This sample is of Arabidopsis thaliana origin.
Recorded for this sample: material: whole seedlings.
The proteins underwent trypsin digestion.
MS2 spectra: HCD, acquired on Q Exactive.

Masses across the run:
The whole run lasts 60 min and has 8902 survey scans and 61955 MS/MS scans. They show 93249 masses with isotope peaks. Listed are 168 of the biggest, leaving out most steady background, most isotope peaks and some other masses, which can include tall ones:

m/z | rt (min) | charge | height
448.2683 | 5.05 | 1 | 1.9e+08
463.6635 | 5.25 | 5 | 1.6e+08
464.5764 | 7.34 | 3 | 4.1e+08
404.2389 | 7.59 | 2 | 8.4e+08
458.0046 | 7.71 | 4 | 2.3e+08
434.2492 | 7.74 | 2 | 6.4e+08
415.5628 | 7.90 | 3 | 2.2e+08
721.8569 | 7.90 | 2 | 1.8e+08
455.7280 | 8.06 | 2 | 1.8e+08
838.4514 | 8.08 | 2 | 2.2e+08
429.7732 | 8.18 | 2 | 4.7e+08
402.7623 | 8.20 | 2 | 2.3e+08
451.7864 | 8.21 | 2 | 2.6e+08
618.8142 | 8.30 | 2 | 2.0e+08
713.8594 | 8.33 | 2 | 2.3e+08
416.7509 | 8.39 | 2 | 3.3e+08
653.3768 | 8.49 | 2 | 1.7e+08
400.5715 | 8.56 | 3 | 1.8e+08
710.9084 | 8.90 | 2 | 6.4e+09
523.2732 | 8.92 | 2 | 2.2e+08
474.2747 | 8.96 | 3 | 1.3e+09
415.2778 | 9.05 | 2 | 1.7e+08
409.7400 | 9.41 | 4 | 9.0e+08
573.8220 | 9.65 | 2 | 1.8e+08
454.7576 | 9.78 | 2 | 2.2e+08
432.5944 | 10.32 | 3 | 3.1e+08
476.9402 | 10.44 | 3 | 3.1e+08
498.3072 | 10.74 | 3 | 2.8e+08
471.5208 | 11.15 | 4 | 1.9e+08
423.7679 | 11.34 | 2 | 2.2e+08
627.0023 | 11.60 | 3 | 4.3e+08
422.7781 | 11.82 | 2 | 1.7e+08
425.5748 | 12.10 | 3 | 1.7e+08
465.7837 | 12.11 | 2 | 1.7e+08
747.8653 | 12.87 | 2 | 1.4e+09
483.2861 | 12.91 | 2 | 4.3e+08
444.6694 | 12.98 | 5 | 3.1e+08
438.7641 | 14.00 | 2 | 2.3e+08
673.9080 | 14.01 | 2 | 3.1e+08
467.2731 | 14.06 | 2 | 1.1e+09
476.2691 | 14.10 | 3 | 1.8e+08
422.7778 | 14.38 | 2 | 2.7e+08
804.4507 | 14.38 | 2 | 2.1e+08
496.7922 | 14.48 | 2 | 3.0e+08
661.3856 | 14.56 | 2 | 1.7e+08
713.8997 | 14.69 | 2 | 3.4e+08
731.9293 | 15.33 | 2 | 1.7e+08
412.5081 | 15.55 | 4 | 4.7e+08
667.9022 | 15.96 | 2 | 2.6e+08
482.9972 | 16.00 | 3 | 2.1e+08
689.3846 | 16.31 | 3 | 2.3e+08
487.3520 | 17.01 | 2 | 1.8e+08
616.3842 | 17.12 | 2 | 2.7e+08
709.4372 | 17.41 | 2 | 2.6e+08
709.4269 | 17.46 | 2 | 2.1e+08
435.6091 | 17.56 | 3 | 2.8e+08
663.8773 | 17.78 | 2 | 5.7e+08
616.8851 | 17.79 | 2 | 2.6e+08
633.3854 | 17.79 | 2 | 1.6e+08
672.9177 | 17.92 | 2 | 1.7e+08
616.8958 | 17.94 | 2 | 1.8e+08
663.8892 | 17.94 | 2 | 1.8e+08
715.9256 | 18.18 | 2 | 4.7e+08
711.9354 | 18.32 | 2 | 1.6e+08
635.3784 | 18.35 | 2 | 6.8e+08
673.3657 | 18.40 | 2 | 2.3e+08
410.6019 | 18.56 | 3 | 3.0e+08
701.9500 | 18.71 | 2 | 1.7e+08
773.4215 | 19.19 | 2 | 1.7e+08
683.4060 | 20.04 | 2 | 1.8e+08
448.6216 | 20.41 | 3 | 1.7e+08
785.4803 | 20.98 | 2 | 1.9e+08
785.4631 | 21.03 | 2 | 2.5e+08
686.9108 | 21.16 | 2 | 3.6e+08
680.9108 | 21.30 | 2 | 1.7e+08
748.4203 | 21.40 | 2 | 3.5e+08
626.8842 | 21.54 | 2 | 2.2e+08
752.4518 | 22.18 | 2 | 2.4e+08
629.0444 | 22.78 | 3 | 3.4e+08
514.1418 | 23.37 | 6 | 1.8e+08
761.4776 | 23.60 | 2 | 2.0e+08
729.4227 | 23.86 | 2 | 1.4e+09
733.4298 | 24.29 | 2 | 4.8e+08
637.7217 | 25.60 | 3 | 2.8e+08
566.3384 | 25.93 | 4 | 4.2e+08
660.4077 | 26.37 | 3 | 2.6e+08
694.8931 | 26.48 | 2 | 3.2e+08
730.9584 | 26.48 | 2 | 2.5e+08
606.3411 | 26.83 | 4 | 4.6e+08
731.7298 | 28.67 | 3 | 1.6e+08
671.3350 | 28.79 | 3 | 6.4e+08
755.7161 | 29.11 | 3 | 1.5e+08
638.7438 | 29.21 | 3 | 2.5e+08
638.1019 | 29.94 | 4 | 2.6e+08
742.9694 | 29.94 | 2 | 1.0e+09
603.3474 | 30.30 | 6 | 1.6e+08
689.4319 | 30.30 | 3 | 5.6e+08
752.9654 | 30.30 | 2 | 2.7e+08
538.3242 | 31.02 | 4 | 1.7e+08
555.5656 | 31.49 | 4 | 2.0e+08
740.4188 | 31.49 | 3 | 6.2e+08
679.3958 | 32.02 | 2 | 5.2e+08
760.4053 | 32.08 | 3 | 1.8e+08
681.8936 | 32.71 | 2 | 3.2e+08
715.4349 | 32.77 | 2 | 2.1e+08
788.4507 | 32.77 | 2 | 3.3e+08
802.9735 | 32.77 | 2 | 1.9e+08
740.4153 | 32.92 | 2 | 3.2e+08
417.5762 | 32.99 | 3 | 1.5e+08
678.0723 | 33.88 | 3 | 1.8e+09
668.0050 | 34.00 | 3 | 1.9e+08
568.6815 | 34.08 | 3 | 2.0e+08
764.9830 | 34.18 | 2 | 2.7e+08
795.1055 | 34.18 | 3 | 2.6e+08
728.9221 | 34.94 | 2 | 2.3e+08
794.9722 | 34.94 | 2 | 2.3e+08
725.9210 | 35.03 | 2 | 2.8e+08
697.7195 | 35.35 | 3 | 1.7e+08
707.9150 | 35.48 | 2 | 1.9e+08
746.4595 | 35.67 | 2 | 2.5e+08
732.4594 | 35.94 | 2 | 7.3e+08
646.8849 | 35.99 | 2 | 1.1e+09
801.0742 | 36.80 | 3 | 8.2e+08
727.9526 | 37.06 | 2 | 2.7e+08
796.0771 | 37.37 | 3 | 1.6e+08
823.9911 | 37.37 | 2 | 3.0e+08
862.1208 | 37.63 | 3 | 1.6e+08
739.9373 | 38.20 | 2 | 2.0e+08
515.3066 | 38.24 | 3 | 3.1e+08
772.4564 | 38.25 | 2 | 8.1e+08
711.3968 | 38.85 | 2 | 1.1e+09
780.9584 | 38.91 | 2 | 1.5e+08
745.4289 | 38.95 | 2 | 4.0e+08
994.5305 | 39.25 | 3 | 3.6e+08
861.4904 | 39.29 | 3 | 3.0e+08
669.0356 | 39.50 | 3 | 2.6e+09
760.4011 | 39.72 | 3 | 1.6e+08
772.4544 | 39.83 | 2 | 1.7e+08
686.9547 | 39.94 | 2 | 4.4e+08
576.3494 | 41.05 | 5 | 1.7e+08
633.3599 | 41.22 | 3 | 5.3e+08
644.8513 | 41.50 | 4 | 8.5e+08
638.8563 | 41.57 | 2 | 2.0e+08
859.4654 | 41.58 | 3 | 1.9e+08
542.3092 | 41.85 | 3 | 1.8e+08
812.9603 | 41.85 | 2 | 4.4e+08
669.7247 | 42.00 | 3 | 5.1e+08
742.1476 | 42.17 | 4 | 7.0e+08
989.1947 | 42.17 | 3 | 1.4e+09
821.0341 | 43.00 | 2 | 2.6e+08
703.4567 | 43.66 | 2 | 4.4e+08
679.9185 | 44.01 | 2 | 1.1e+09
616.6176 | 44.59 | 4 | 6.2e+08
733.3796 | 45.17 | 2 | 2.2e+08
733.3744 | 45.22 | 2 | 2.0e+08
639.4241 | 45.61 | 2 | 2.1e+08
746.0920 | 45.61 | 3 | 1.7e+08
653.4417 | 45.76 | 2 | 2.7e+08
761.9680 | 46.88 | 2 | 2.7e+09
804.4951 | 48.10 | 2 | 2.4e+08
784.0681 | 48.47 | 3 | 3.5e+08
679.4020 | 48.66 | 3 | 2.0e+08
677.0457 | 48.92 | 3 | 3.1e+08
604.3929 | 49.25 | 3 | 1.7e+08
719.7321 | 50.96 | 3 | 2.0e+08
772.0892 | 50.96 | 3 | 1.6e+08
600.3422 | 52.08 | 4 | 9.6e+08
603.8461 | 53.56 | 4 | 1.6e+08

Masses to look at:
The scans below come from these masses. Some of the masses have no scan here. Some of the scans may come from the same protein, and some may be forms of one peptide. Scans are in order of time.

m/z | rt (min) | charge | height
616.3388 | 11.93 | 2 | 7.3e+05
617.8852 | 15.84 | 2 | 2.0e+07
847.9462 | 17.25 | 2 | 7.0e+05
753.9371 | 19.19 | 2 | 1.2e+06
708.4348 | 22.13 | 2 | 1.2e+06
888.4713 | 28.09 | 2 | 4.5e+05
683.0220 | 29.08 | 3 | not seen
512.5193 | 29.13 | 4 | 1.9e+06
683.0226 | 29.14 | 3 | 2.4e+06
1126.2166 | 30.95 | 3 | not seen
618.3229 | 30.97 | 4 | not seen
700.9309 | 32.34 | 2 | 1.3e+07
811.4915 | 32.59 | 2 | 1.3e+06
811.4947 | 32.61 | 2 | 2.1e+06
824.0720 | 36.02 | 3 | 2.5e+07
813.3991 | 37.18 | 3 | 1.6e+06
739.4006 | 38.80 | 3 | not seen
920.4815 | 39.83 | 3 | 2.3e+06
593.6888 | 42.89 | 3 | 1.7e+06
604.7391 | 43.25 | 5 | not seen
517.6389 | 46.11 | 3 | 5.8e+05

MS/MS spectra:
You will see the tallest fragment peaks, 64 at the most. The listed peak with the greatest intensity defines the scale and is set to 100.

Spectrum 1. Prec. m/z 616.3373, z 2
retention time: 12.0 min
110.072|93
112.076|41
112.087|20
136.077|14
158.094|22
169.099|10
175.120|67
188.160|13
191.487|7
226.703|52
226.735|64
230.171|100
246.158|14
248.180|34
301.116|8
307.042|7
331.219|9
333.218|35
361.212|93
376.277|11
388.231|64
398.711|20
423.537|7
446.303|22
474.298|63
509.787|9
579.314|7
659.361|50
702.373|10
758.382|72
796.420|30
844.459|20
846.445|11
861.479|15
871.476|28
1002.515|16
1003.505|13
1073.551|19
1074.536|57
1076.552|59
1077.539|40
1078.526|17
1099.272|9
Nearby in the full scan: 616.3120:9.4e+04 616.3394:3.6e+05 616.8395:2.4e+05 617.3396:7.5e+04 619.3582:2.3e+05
ID: no confident match

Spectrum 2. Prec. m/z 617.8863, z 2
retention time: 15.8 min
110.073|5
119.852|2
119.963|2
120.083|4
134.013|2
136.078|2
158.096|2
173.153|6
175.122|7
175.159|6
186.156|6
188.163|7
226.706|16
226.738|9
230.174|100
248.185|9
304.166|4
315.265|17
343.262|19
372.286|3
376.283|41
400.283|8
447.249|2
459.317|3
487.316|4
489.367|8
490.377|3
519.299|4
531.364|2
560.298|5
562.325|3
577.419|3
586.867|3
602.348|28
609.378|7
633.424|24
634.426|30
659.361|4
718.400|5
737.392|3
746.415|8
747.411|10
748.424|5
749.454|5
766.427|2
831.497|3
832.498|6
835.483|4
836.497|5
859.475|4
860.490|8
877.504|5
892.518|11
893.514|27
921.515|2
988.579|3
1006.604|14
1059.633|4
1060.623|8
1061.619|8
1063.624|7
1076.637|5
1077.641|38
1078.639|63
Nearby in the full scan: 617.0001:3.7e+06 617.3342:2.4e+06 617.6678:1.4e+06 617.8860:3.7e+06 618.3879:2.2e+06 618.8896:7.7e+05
ID: (tmt)-LGSDGSLK(tmt)
Posterior probability: 99%
Fragment assignments: 230.174 intact tag; 315.265 a1; 343.262 b1; 372.286 a2; 376.283 y1; 400.283 b2; 459.317 a3; 487.316 b3; 489.367 y2; 490.377 y2 iso1; 602.348 b4; 609.378 precursor-NH3²⁺; 633.424 y4; 659.361 b5; 718.400 a6; 746.415 b6; 831.497 a7; 835.483 y6; 859.475 b7; 892.518 y7

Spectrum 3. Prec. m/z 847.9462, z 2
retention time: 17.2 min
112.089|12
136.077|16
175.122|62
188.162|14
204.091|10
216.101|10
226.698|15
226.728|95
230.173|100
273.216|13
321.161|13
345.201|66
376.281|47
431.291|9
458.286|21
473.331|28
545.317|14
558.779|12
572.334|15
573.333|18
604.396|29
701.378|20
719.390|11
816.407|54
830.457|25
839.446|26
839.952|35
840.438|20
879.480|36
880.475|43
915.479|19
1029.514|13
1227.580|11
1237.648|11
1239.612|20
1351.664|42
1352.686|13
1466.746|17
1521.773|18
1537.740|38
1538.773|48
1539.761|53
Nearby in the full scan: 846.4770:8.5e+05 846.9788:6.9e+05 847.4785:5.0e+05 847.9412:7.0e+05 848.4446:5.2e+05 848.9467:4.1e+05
ID: (tmt)-DLNEDVNSQIYR
Posterior probability: 99%
Fragment assignments: 112.089 imm. R-NH3; 136.077 imm. Y; 175.122 y1; 230.173 intact tag; 321.161 y2-NH3; 345.201 b1; 458.286 b2; 572.334 b3; 701.378 b4; 816.407 b5; 879.480 y7; 915.479 b6; 1029.514 b7; 1227.580 b9-NH3

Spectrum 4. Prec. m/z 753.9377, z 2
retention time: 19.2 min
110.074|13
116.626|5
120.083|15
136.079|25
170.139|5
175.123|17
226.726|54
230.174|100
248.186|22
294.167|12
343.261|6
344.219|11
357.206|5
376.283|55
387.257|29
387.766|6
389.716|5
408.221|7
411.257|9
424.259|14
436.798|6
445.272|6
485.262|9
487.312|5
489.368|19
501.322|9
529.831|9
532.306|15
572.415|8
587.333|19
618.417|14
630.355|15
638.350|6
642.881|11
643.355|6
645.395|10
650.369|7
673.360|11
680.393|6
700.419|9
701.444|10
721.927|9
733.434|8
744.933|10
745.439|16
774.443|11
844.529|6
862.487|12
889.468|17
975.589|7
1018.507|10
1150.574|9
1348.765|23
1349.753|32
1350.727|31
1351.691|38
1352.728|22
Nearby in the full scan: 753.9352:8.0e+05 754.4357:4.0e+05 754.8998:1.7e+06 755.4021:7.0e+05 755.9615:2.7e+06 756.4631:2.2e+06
ID: (tmt)-NTSIEDELK(tmt)
Posterior probability: 99%
Fragment assignments: 230.174 intact tag; 344.219 b1; 376.283 y1; 445.272 b2; 489.368 y2; 532.306 b3; 618.417 y3; 645.395 b4; 733.434 y4; 744.933 precursor-H2O²⁺; 745.439 precursor-NH3²⁺; 774.443 b5; 862.487 y5; 889.468 b6; 975.589 y6; 1018.507 b7

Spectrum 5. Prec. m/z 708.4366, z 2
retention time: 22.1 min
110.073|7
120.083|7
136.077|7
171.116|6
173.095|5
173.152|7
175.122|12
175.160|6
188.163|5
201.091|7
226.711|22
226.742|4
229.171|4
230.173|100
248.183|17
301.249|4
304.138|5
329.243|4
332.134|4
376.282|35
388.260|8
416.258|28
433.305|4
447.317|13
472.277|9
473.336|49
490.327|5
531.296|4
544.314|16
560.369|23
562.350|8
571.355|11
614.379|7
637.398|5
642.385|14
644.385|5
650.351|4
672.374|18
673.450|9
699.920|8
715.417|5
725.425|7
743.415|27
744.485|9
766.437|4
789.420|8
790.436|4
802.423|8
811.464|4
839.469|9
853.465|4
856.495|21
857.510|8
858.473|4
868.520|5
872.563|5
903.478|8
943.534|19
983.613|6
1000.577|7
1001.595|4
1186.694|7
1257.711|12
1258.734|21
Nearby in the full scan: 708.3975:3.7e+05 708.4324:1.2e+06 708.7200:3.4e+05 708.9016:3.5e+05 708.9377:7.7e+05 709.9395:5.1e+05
ID: (tmt)-WQQAISPK(tmt)
Posterior probability: 99%
Fragment assignments: 230.173 intact tag; 376.282 y1; 388.260 a1; 416.258 b1; 473.336 y2; 544.314 b2; 560.369 y3; 644.385 a3; 672.374 b3; 673.450 y4; 699.920 precursor-NH3²⁺; 715.417 a4; 725.425 b4-H2O; 743.415 b4; 744.485 y5; 839.469 b5-NH3; 856.495 b5; 857.510 b5 iso1; 872.563 y6; 943.534 b6; 983.613 y7-NH3

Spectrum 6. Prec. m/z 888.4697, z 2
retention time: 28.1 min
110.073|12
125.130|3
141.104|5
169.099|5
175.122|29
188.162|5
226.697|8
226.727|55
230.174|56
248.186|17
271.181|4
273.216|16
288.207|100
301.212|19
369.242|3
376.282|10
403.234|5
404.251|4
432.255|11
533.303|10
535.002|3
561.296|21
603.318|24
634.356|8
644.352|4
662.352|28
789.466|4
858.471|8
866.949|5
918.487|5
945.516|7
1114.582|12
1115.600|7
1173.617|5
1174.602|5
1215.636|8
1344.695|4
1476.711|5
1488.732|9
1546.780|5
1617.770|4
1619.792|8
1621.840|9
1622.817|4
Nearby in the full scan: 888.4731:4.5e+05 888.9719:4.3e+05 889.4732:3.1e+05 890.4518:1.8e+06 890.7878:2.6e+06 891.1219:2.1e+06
ID: (tmt)-AMETPVSLDAEDIR
Posterior probability: 99%
Fragment assignments: 175.122 y1; 230.174 intact tag; 271.181 y2-NH3; 273.216 a1; 288.207 y2; 301.212 b1; 403.234 y3; 432.255 b2; 533.303 a3; 561.296 b3; 603.318 y5; 634.356 a4; 662.352 b4; 858.471 b6; 945.516 b7; 1114.582 y10; 1115.600 y10 iso1; 1173.617 b9; 1174.602 b9 iso1; 1215.636 y11; 1344.695 y12; 1488.732 b12

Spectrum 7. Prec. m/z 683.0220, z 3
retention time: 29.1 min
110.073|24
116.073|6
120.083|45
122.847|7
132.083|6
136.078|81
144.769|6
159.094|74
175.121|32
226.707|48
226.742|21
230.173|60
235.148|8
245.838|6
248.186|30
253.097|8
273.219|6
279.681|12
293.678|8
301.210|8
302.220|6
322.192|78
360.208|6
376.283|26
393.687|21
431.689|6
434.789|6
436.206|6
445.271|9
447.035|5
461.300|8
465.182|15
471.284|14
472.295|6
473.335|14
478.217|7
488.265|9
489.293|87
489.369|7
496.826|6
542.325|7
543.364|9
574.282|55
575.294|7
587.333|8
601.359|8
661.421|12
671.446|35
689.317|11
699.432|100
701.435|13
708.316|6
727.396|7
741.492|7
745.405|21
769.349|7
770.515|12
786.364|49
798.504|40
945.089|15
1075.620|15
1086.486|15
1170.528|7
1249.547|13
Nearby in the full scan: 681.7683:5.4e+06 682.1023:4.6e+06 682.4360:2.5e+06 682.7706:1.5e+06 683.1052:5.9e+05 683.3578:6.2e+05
ID: (tmt)-TGTPLVYGGWPDHDFR
Posterior probability: 99%
Fragment assignments: 110.073 imm. H; 120.083 imm. F; 136.078 imm. Y; 159.094 imm. W; 175.121 y1; 230.173 intact tag; 253.097 internal DH; 322.192 y2; 393.687 y6²⁺; 461.300 a3; 465.182 internal PDHD; 471.284 b3-H2O; 472.295 b3-H2O iso1; 478.217 y7-NH3²⁺; 489.293 b3; 574.282 y4; 575.294 y4 iso1; 587.333 internal PLVYGG; 671.446 a5; 689.317 y5; 699.432 b5; 770.515 a6; 786.364 y6; 798.504 b6; 1075.620 b9; 1086.486 y9; 1249.547 y10

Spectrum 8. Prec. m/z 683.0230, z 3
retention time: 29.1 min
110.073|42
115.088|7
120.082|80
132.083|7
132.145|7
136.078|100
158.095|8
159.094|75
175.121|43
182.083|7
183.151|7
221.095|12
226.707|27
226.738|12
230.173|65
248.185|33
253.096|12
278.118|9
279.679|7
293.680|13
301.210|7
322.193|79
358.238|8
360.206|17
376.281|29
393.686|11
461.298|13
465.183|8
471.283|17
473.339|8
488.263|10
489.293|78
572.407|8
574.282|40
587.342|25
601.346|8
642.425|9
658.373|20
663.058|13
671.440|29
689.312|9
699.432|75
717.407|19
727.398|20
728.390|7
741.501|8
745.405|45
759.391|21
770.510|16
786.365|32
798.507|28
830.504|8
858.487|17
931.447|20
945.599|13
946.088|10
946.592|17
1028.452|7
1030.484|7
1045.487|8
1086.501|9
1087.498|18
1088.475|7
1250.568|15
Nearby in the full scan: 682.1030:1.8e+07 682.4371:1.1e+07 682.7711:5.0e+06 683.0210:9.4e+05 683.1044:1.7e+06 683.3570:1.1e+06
Same precursor as scan 7 and at about the same time. The peaks in common include that scan's b6, y1, y2, y4, y5, y6, y6²⁺ and y9.
ID: (tmt)-TGTPLVYGGWPDHDFR
Posterior probability: 99%
Fragment assignments: 110.073 imm. H; 120.082 imm. F; 136.078 imm. Y; 158.095 y1-NH3; 159.094 imm. W; 175.121 y1; 221.095 internal YG; 230.173 intact tag; 253.096 internal DH; 278.118 internal YGG; 322.193 y2; 393.686 y6²⁺; 461.298 a3; 465.183 internal PDHD; 471.283 b3-H2O; 489.293 b3; 574.282 y4; 671.440 a5; 689.312 y5; 699.432 b5; 770.510 a6; 786.365 y6; 798.507 b6; 1086.501 y9

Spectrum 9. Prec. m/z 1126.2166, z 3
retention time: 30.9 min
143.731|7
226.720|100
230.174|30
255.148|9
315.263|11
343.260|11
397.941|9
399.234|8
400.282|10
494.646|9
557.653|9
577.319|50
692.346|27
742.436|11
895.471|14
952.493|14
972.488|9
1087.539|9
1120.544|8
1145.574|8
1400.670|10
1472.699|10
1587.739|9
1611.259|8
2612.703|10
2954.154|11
ID: (tmt)-LGLGGDDDDTK(tmt)QDDTSSSFGVDDGFTPR as its M+1 isotope
Posterior probability: 65%
Other candidates: (tmt)-LGLGGDDDDTK(tmt)Q(deam)DDTSSSFGVDDGFTPR (25%)
Fragment assignments for the leading candidate: 230.174 intact tag; 255.148 y2-NH3; 315.263 a1; 343.260 b1; 400.282 b2; 577.319 y5; 692.346 y6; 742.436 b6; 952.493 b14²⁺; 972.488 b8; 1087.539 b9; 1472.699 y14; 1587.739 y15

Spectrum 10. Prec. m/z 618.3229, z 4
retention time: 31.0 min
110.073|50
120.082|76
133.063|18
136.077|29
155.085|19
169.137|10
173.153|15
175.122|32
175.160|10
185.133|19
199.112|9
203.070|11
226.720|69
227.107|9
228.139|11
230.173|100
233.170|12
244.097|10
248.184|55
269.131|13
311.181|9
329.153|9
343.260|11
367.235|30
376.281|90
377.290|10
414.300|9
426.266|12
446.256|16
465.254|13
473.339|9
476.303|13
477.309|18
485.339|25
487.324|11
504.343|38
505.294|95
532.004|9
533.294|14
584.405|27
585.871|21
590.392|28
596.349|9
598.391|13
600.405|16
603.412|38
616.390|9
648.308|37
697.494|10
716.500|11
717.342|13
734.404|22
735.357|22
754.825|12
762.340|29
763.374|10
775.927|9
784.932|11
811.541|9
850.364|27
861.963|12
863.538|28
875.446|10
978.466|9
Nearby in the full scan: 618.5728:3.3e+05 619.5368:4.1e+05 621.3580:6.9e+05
ID: (tmt)-TDSDSDQDSDNVVFIVQK(tmt)
Posterior probability: 99%
Fragment assignments: 120.082 imm. F; 230.173 intact tag; 329.153 internal DNV; 376.281 y1; 377.290 y1 iso1; 446.256 b2; 487.324 y2-NH3; 504.343 y2; 505.294 a3; 533.294 b3; 603.412 y3; 648.308 b4; 716.500 y4; 717.342 b5-H2O; 735.357 b5; 850.364 b6; 863.538 y5; 978.466 b7

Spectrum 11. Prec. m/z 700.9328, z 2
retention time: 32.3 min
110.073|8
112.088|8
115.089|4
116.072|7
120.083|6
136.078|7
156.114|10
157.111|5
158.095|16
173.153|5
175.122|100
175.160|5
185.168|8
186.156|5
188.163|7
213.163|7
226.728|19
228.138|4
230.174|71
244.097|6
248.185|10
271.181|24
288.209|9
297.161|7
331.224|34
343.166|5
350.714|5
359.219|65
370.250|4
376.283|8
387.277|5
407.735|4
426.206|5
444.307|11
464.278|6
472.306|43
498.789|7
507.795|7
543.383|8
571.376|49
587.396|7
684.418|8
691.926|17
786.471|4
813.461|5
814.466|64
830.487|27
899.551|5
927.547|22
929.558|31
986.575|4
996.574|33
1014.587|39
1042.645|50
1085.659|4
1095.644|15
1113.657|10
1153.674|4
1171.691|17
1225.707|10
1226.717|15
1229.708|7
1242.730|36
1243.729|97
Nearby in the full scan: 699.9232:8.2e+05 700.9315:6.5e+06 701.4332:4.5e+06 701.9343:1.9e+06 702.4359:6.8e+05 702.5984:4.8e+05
ID: (tmt)-ELVENLSVLR
Posterior probability: 99%
Fragment assignments: 112.088 imm. R-NH3; 157.111 y1-H2O; 158.095 y1-NH3; 175.122 y1; 185.168 internal LV-CO; 213.163 internal LV; 228.138 internal NL; 230.174 intact tag; 244.097 internal EN; 271.181 y2-NH3; 288.209 y2; 331.224 a1; 343.166 internal VEN; 359.219 b1; 370.250 y3-NH3; 387.277 y3; 444.307 a2; 472.306 b2; 543.383 a3; 571.376 b3; 587.396 y5; 684.418 y6-NH3; 691.926 precursor-H2O²⁺; 786.471 a5; 813.461 y7-NH3; 814.466 b5; 830.487 y7; 899.551 a6; 927.547 b6; 929.558 y8; 996.574 b7-H2O; 1014.587 b7; 1042.645 y9; 1085.659 a8; 1095.644 b8-H2O; 1113.657 b8

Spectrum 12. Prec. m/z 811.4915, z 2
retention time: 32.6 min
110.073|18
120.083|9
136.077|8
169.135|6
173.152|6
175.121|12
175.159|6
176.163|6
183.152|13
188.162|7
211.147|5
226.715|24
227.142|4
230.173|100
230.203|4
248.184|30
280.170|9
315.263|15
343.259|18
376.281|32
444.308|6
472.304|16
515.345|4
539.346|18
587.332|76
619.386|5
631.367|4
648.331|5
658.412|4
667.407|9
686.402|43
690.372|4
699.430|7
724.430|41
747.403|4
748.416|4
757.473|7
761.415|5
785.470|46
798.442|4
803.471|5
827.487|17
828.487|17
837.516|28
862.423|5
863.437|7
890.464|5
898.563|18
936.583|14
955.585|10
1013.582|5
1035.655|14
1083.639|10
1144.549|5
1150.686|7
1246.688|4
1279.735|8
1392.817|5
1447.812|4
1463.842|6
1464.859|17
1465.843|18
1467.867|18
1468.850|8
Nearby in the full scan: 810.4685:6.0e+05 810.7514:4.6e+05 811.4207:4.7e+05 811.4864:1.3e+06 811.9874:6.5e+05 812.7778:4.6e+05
ID: (tmt)-LEDVVIGQYK(tmt)
Posterior probability: 99%
Fragment assignments: 136.077 imm. Y; 230.173 intact tag; 315.263 a1; 343.259 b1; 376.281 y1; 444.308 a2; 472.304 b2; 539.346 y2; 587.332 b3; 631.367 y9-H2O²⁺; 658.412 a4; 667.407 y3; 686.402 b4; 724.430 y4; 757.473 a5; 785.470 b5; 837.516 y5; 898.563 b6; 936.583 y6; 955.585 b7; 1035.655 y7; 1083.639 b8; 1150.686 y8; 1279.735 y9

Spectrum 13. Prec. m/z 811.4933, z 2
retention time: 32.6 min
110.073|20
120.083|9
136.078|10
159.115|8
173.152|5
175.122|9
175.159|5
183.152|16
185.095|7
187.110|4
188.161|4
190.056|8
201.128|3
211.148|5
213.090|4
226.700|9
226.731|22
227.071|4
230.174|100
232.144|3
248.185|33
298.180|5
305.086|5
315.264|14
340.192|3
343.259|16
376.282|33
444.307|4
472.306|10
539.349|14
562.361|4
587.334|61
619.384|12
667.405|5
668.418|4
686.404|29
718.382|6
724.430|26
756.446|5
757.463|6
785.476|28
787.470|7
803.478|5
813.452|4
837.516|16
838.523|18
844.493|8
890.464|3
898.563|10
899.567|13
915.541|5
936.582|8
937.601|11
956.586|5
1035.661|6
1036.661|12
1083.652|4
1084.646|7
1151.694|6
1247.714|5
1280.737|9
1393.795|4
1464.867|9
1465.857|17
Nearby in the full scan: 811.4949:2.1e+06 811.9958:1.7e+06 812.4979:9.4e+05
Same precursor as scan 12 and at about the same time. Shared peaks include scan 12's b8, y1, y2, y3, y4, y5, y6 and y7.
ID: (tmt)-LEDVVIGQYK(tmt)
Posterior probability: 99%
Fragment assignments: 136.078 imm. Y; 230.174 intact tag; 315.264 a1; 343.259 b1; 376.282 y1; 444.307 a2; 472.306 b2; 539.349 y2; 587.334 b3; 667.405 y3; 668.418 y3 iso1; 686.404 b4; 724.430 y4; 785.476 b5; 837.516 y5; 898.563 b6; 936.582 y6; 1035.661 y7; 1083.652 b8

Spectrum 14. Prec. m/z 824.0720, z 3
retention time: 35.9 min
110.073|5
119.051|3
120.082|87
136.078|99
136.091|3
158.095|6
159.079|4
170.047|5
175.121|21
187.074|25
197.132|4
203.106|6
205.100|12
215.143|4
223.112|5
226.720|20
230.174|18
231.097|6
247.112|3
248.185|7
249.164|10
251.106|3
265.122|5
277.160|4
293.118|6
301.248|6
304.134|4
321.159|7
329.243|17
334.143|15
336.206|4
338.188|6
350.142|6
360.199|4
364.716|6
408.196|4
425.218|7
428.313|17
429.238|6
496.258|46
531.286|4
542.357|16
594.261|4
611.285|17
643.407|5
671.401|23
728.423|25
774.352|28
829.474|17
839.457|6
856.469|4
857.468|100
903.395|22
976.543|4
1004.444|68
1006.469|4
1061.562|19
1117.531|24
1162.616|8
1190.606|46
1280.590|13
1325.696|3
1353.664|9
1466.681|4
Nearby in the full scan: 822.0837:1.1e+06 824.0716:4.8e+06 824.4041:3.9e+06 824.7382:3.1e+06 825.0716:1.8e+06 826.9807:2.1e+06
ID: (tmt)-VVNEGEFGEYITEYDASYR
Posterior probability: 99%
Fragment assignments: 120.082 imm. F; 136.078 imm. Y; 158.095 y1-NH3; 159.079 internal AS; 175.121 y1; 187.074 internal EG; 197.132 internal IT-H2O; 203.106 internal TE-CO; 205.100 internal FG; 215.143 internal IT; 223.112 internal SY-CO; 230.174 intact tag; 231.097 internal TE; 249.164 internal YI-CO; 251.106 internal SY; 265.122 internal EY-CO; 277.160 internal YI; 293.118 internal EY; 301.248 a1; 321.159 y2-NH3; 329.243 b1; 334.143 internal GEF; 338.188 y2; 350.142 internal GEY; 408.196 y3-NH3; 425.218 y3; 428.313 b2; 496.258 y4; 542.357 b3; 594.261 y5-NH3; 611.285 y5; 643.407 a4; 671.401 b4; 728.423 b5; 774.352 y6; 829.474 a6; 839.457 b6-H2O; 857.468 b6; 903.395 y7; 1004.444 y8; 1061.562 b8; 1117.531 y9; 1162.616 a9; 1190.606 b9; 1280.590 y10; 1353.664 b10

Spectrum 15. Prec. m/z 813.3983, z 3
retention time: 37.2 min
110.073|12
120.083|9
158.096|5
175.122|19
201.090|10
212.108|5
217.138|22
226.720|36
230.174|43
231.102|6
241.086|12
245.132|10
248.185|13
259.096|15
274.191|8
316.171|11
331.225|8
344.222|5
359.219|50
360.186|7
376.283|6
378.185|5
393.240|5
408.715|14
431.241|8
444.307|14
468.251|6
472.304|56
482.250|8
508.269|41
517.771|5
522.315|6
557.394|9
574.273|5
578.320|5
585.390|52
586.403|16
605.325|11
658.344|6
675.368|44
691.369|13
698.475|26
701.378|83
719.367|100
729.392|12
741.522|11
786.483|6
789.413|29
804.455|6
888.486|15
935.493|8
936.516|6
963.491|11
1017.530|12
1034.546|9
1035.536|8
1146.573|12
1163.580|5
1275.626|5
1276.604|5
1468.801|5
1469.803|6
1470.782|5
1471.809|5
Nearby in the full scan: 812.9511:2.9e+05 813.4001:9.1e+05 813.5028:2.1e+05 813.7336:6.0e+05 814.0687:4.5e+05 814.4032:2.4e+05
ID: (tmt)-YDPNPFAEEEEVNPFANAR
Posterior probability: 99%
Fragment assignments: 120.083 imm. F; 158.096 y1-NH3; 175.122 y1; 230.174 intact tag; 316.171 internal PFA; 393.240 b1; 431.241 y4; 508.269 b2; 578.320 y5; 605.325 b3; 658.344 y6-NH3; 675.368 y6; 691.369 a4; 719.367 b4; 789.413 y7; 888.486 y8; 935.493 a6; 963.491 b6; 1017.530 y9; 1034.546 b7; 1035.536 b7 iso1; 1146.573 y10; 1163.580 b8; 1275.626 y11

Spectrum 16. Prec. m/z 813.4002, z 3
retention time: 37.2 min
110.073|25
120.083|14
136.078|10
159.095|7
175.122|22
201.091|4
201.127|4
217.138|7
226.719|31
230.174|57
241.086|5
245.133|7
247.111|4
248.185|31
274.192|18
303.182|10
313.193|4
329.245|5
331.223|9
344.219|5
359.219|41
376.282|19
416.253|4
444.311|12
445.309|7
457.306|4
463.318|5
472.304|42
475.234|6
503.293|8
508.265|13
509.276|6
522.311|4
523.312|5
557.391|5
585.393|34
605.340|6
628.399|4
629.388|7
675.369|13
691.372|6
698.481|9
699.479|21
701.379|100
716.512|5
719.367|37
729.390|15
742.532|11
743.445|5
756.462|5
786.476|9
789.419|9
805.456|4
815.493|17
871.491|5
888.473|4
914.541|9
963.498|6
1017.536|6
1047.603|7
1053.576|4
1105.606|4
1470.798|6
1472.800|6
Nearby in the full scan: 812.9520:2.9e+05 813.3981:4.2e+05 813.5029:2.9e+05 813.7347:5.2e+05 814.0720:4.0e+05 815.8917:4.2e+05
The same precursor as scan 15 and at about the same time. The peaks in common include scan 15's b2, b4, b6, y1, y6, y7, y8 and y9.
ID: (tmt)-YDPNPFAEEEEVNPFANAR
Posterior probability: 90%
Fragment assignments: 120.083 imm. F; 136.078 imm. Y; 175.122 y1; 230.174 intact tag; 508.265 b2; 509.276 y9²⁺; 605.340 b3; 675.369 y6; 691.372 a4; 701.379 b4-H2O; 719.367 b4; 789.419 y7; 888.473 y8; 963.498 b6; 1017.536 y9

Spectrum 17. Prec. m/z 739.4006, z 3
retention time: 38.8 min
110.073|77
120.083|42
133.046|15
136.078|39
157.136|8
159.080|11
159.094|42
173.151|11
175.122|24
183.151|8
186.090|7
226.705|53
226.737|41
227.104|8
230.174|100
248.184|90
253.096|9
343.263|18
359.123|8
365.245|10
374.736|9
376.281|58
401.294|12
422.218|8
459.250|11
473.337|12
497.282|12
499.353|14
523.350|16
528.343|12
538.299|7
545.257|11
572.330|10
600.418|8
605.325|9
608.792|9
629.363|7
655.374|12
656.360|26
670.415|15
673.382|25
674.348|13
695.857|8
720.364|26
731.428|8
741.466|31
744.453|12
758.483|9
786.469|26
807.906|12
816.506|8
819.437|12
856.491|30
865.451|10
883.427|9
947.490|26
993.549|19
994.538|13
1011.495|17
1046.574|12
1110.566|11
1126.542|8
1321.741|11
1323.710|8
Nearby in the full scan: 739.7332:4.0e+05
ID: (tmt)-M(ox)DIDYQVLHDAFFK(tmt)
Posterior probability: 99%
Fragment assignments: 110.073 imm. H; 120.083 imm. F; 136.078 imm. Y; 230.174 intact tag; 376.281 y1; 497.282 y6²⁺; 523.350 y2; 605.325 b3; 656.360 b4-CH4SO; 670.415 y3; 720.364 b4; 741.466 y4; 856.491 y5; 883.427 b5; 947.490 b6-CH4SO; 993.549 y6; 994.538 y6 iso1; 1011.495 b6; 1110.566 b7

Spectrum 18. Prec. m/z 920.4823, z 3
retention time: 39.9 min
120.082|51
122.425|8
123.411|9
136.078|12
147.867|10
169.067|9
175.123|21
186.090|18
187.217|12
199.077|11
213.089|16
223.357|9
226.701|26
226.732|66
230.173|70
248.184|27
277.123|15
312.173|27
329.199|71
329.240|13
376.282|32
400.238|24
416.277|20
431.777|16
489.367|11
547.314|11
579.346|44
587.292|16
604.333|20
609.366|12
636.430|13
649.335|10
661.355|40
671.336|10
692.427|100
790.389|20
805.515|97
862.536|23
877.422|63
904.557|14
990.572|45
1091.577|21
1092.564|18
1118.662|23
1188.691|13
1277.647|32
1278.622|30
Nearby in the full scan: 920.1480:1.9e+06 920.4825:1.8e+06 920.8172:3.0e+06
ID: no confident match

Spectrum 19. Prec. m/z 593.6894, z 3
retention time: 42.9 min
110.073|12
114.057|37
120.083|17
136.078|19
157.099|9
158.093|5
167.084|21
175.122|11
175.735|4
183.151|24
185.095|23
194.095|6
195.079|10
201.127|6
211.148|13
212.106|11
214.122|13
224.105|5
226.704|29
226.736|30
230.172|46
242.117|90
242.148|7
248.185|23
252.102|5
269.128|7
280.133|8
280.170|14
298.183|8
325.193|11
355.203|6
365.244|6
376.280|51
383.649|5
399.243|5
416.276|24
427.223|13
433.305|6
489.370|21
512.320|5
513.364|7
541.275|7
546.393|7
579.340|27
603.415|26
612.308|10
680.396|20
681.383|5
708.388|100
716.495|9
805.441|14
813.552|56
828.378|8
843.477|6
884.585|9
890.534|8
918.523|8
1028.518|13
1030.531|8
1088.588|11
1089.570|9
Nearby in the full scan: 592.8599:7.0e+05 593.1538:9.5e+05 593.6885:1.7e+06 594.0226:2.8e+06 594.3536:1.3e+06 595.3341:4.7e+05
ID: (ac)-AQIPSLENAPLNLK(tmt)
Posterior probability: 99%
Fragment assignments: 114.057 b1; 214.122 a2; 224.105 b2-H2O; 230.172 intact tag; 242.117 b2; 280.170 internal IPS-H2O; 298.183 internal IPS; 325.193 internal PLN; 355.203 b3; 376.280 y1; 427.223 internal PSLE; 489.370 y2; 541.275 internal PSLEN; 603.415 y3; 612.308 internal PSLENA; 716.495 y4; 813.552 y5; 884.585 y6

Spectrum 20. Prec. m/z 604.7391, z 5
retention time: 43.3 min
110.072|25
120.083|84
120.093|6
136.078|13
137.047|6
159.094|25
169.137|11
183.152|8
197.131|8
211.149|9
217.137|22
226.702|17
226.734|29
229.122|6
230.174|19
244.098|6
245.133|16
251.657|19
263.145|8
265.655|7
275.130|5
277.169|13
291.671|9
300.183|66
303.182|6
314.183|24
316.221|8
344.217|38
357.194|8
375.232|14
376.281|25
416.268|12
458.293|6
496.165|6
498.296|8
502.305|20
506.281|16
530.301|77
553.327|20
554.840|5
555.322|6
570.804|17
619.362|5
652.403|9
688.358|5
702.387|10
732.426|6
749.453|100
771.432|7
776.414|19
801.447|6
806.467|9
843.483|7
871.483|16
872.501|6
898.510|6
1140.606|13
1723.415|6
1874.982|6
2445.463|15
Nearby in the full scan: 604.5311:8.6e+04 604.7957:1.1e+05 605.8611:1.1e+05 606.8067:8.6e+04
ID: (tmt)-NWPPFFPLIHHDIANEIPVHLQR
Posterior probability: 90%
Fragment assignments: 110.072 imm. H; 120.083 imm. F; 159.094 imm. W; 169.137 internal PV-CO; 183.152 internal PL-CO; 197.131 internal PV; 211.149 internal PL; 217.137 internal PF-CO; 229.122 internal DI; 230.174 intact tag; 244.098 internal NE; 245.133 internal PF; 275.130 internal HH; 277.169 y4²⁺; 303.182 y2; 316.221 a1; 344.217 b1; 375.232 y6²⁺; 416.268 y3; 502.305 a2; 530.301 b2; 553.327 y4; 652.403 y5; 732.426 y6-NH3; 749.453 y6; 771.432 y13²⁺; 843.483 a5; 871.483 b5; 872.501 b5 iso1

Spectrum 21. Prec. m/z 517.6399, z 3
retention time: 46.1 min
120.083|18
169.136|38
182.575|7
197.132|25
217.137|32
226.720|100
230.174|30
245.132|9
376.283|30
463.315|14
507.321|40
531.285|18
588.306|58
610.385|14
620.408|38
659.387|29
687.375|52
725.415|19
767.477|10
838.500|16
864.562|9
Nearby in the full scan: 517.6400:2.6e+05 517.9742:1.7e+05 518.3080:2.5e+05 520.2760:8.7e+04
ID: (tmt)-WDGVPFLMK(tmt)
Posterior probability: 99%
Fragment assignments: 120.083 imm. F; 169.136 internal VP-CO; 197.132 internal VP; 217.137 internal PF-CO; 230.174 intact tag; 245.132 internal PF; 376.283 y1; 507.321 y2; 531.285 b2; 588.306 b3; 620.408 y3; 659.387 a4; 687.375 b4; 767.477 y4

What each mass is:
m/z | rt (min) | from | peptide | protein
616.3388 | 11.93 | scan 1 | no label | -
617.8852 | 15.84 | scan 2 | (tmt)-LGSDGSLK(tmt) | At1g78830 (or a close relative)
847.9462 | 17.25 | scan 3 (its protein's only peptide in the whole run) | (tmt)-DLNEDVNSQIYR | NHL3 (rests on one peptide)
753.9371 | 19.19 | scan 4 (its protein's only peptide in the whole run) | (tmt)-NTSIEDELK(tmt) | At4g14145 (A0JPW4) (rests on one peptide)
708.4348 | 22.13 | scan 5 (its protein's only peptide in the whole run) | (tmt)-WQQAISPK(tmt) | LPCAT1 (rests on one peptide)
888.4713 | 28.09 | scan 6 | (tmt)-AMETPVSLDAEDIR | G6PD3 (or a close relative)
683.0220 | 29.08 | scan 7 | (tmt)-TGTPLVYGGWPDHDFR | At1g78830
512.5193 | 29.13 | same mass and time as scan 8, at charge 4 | (tmt)-TGTPLVYGGWPDHDFR | At1g78830
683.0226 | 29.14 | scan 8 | (tmt)-TGTPLVYGGWPDHDFR | At1g78830
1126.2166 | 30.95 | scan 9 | (tmt)-LGLGGDDDDTK(tmt)QDDTSSSFGVDDGFTPR as its M+1 isotope (uncertain) | At4g14360
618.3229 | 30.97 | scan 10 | (tmt)-TDSDSDQDSDNVVFIVQK(tmt) | At4g14360
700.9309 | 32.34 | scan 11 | (tmt)-ELVENLSVLR | G6PD3 (or a close relative)
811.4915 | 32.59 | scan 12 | (tmt)-LEDVVIGQYK(tmt) | G6PD3
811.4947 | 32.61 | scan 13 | (tmt)-LEDVVIGQYK(tmt) | G6PD3
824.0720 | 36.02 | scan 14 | (tmt)-VVNEGEFGEYITEYDASYR | At1g78830
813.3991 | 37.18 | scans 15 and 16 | (tmt)-YDPNPFAEEEEVNPFANAR | SCAMP3
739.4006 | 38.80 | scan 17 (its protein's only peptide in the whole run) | (tmt)-M(ox)DIDYQVLHDAFFK(tmt) | F17L22.120 (rests on one peptide)
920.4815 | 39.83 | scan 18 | no label | -
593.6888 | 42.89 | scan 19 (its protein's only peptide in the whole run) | (ac)-AQIPSLENAPLNLK(tmt) | VPS33 (rests on one peptide)
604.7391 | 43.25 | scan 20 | (tmt)-NWPPFFPLIHHDIANEIPVHLQR | SCAMP3
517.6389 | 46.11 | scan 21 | (tmt)-WDGVPFLMK(tmt) | G6PD3 (or a close relative)

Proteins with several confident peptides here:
- Scans 2, 7, 8 and 14: 3 peptides of EP1-like glycoprotein 2 (At1g78830, Q9ZVA2). These scans cover residues 32-50, 213-228 and 297-304 of its 455 residues. 1 of the peptides could also come from a close relative.
- Scans 6, 11, 12, 13 and 21: 4 peptides of Glucose-6-phosphate 1-dehydrogenase 3, chloroplastic (G6PD3, Q8L743). These scans cover residues 291-300, 357-370, 385-394 and 433-441 of its 599 residues. 3 of the peptides could also come from a close relative.
- Scans 9 and 10: 2 peptides of Probable methyltransferase PMT3 (At4g14360, Q93YV7). These scans cover residues 47-74 and 578-595 of its 608 residues.
- Scans 15, 16 and 20: 2 peptides of Secretory carrier-associated membrane protein 3 (SCAMP3, Q9M5P2). These scans cover residues 5-23 and 100-122 of its 289 residues.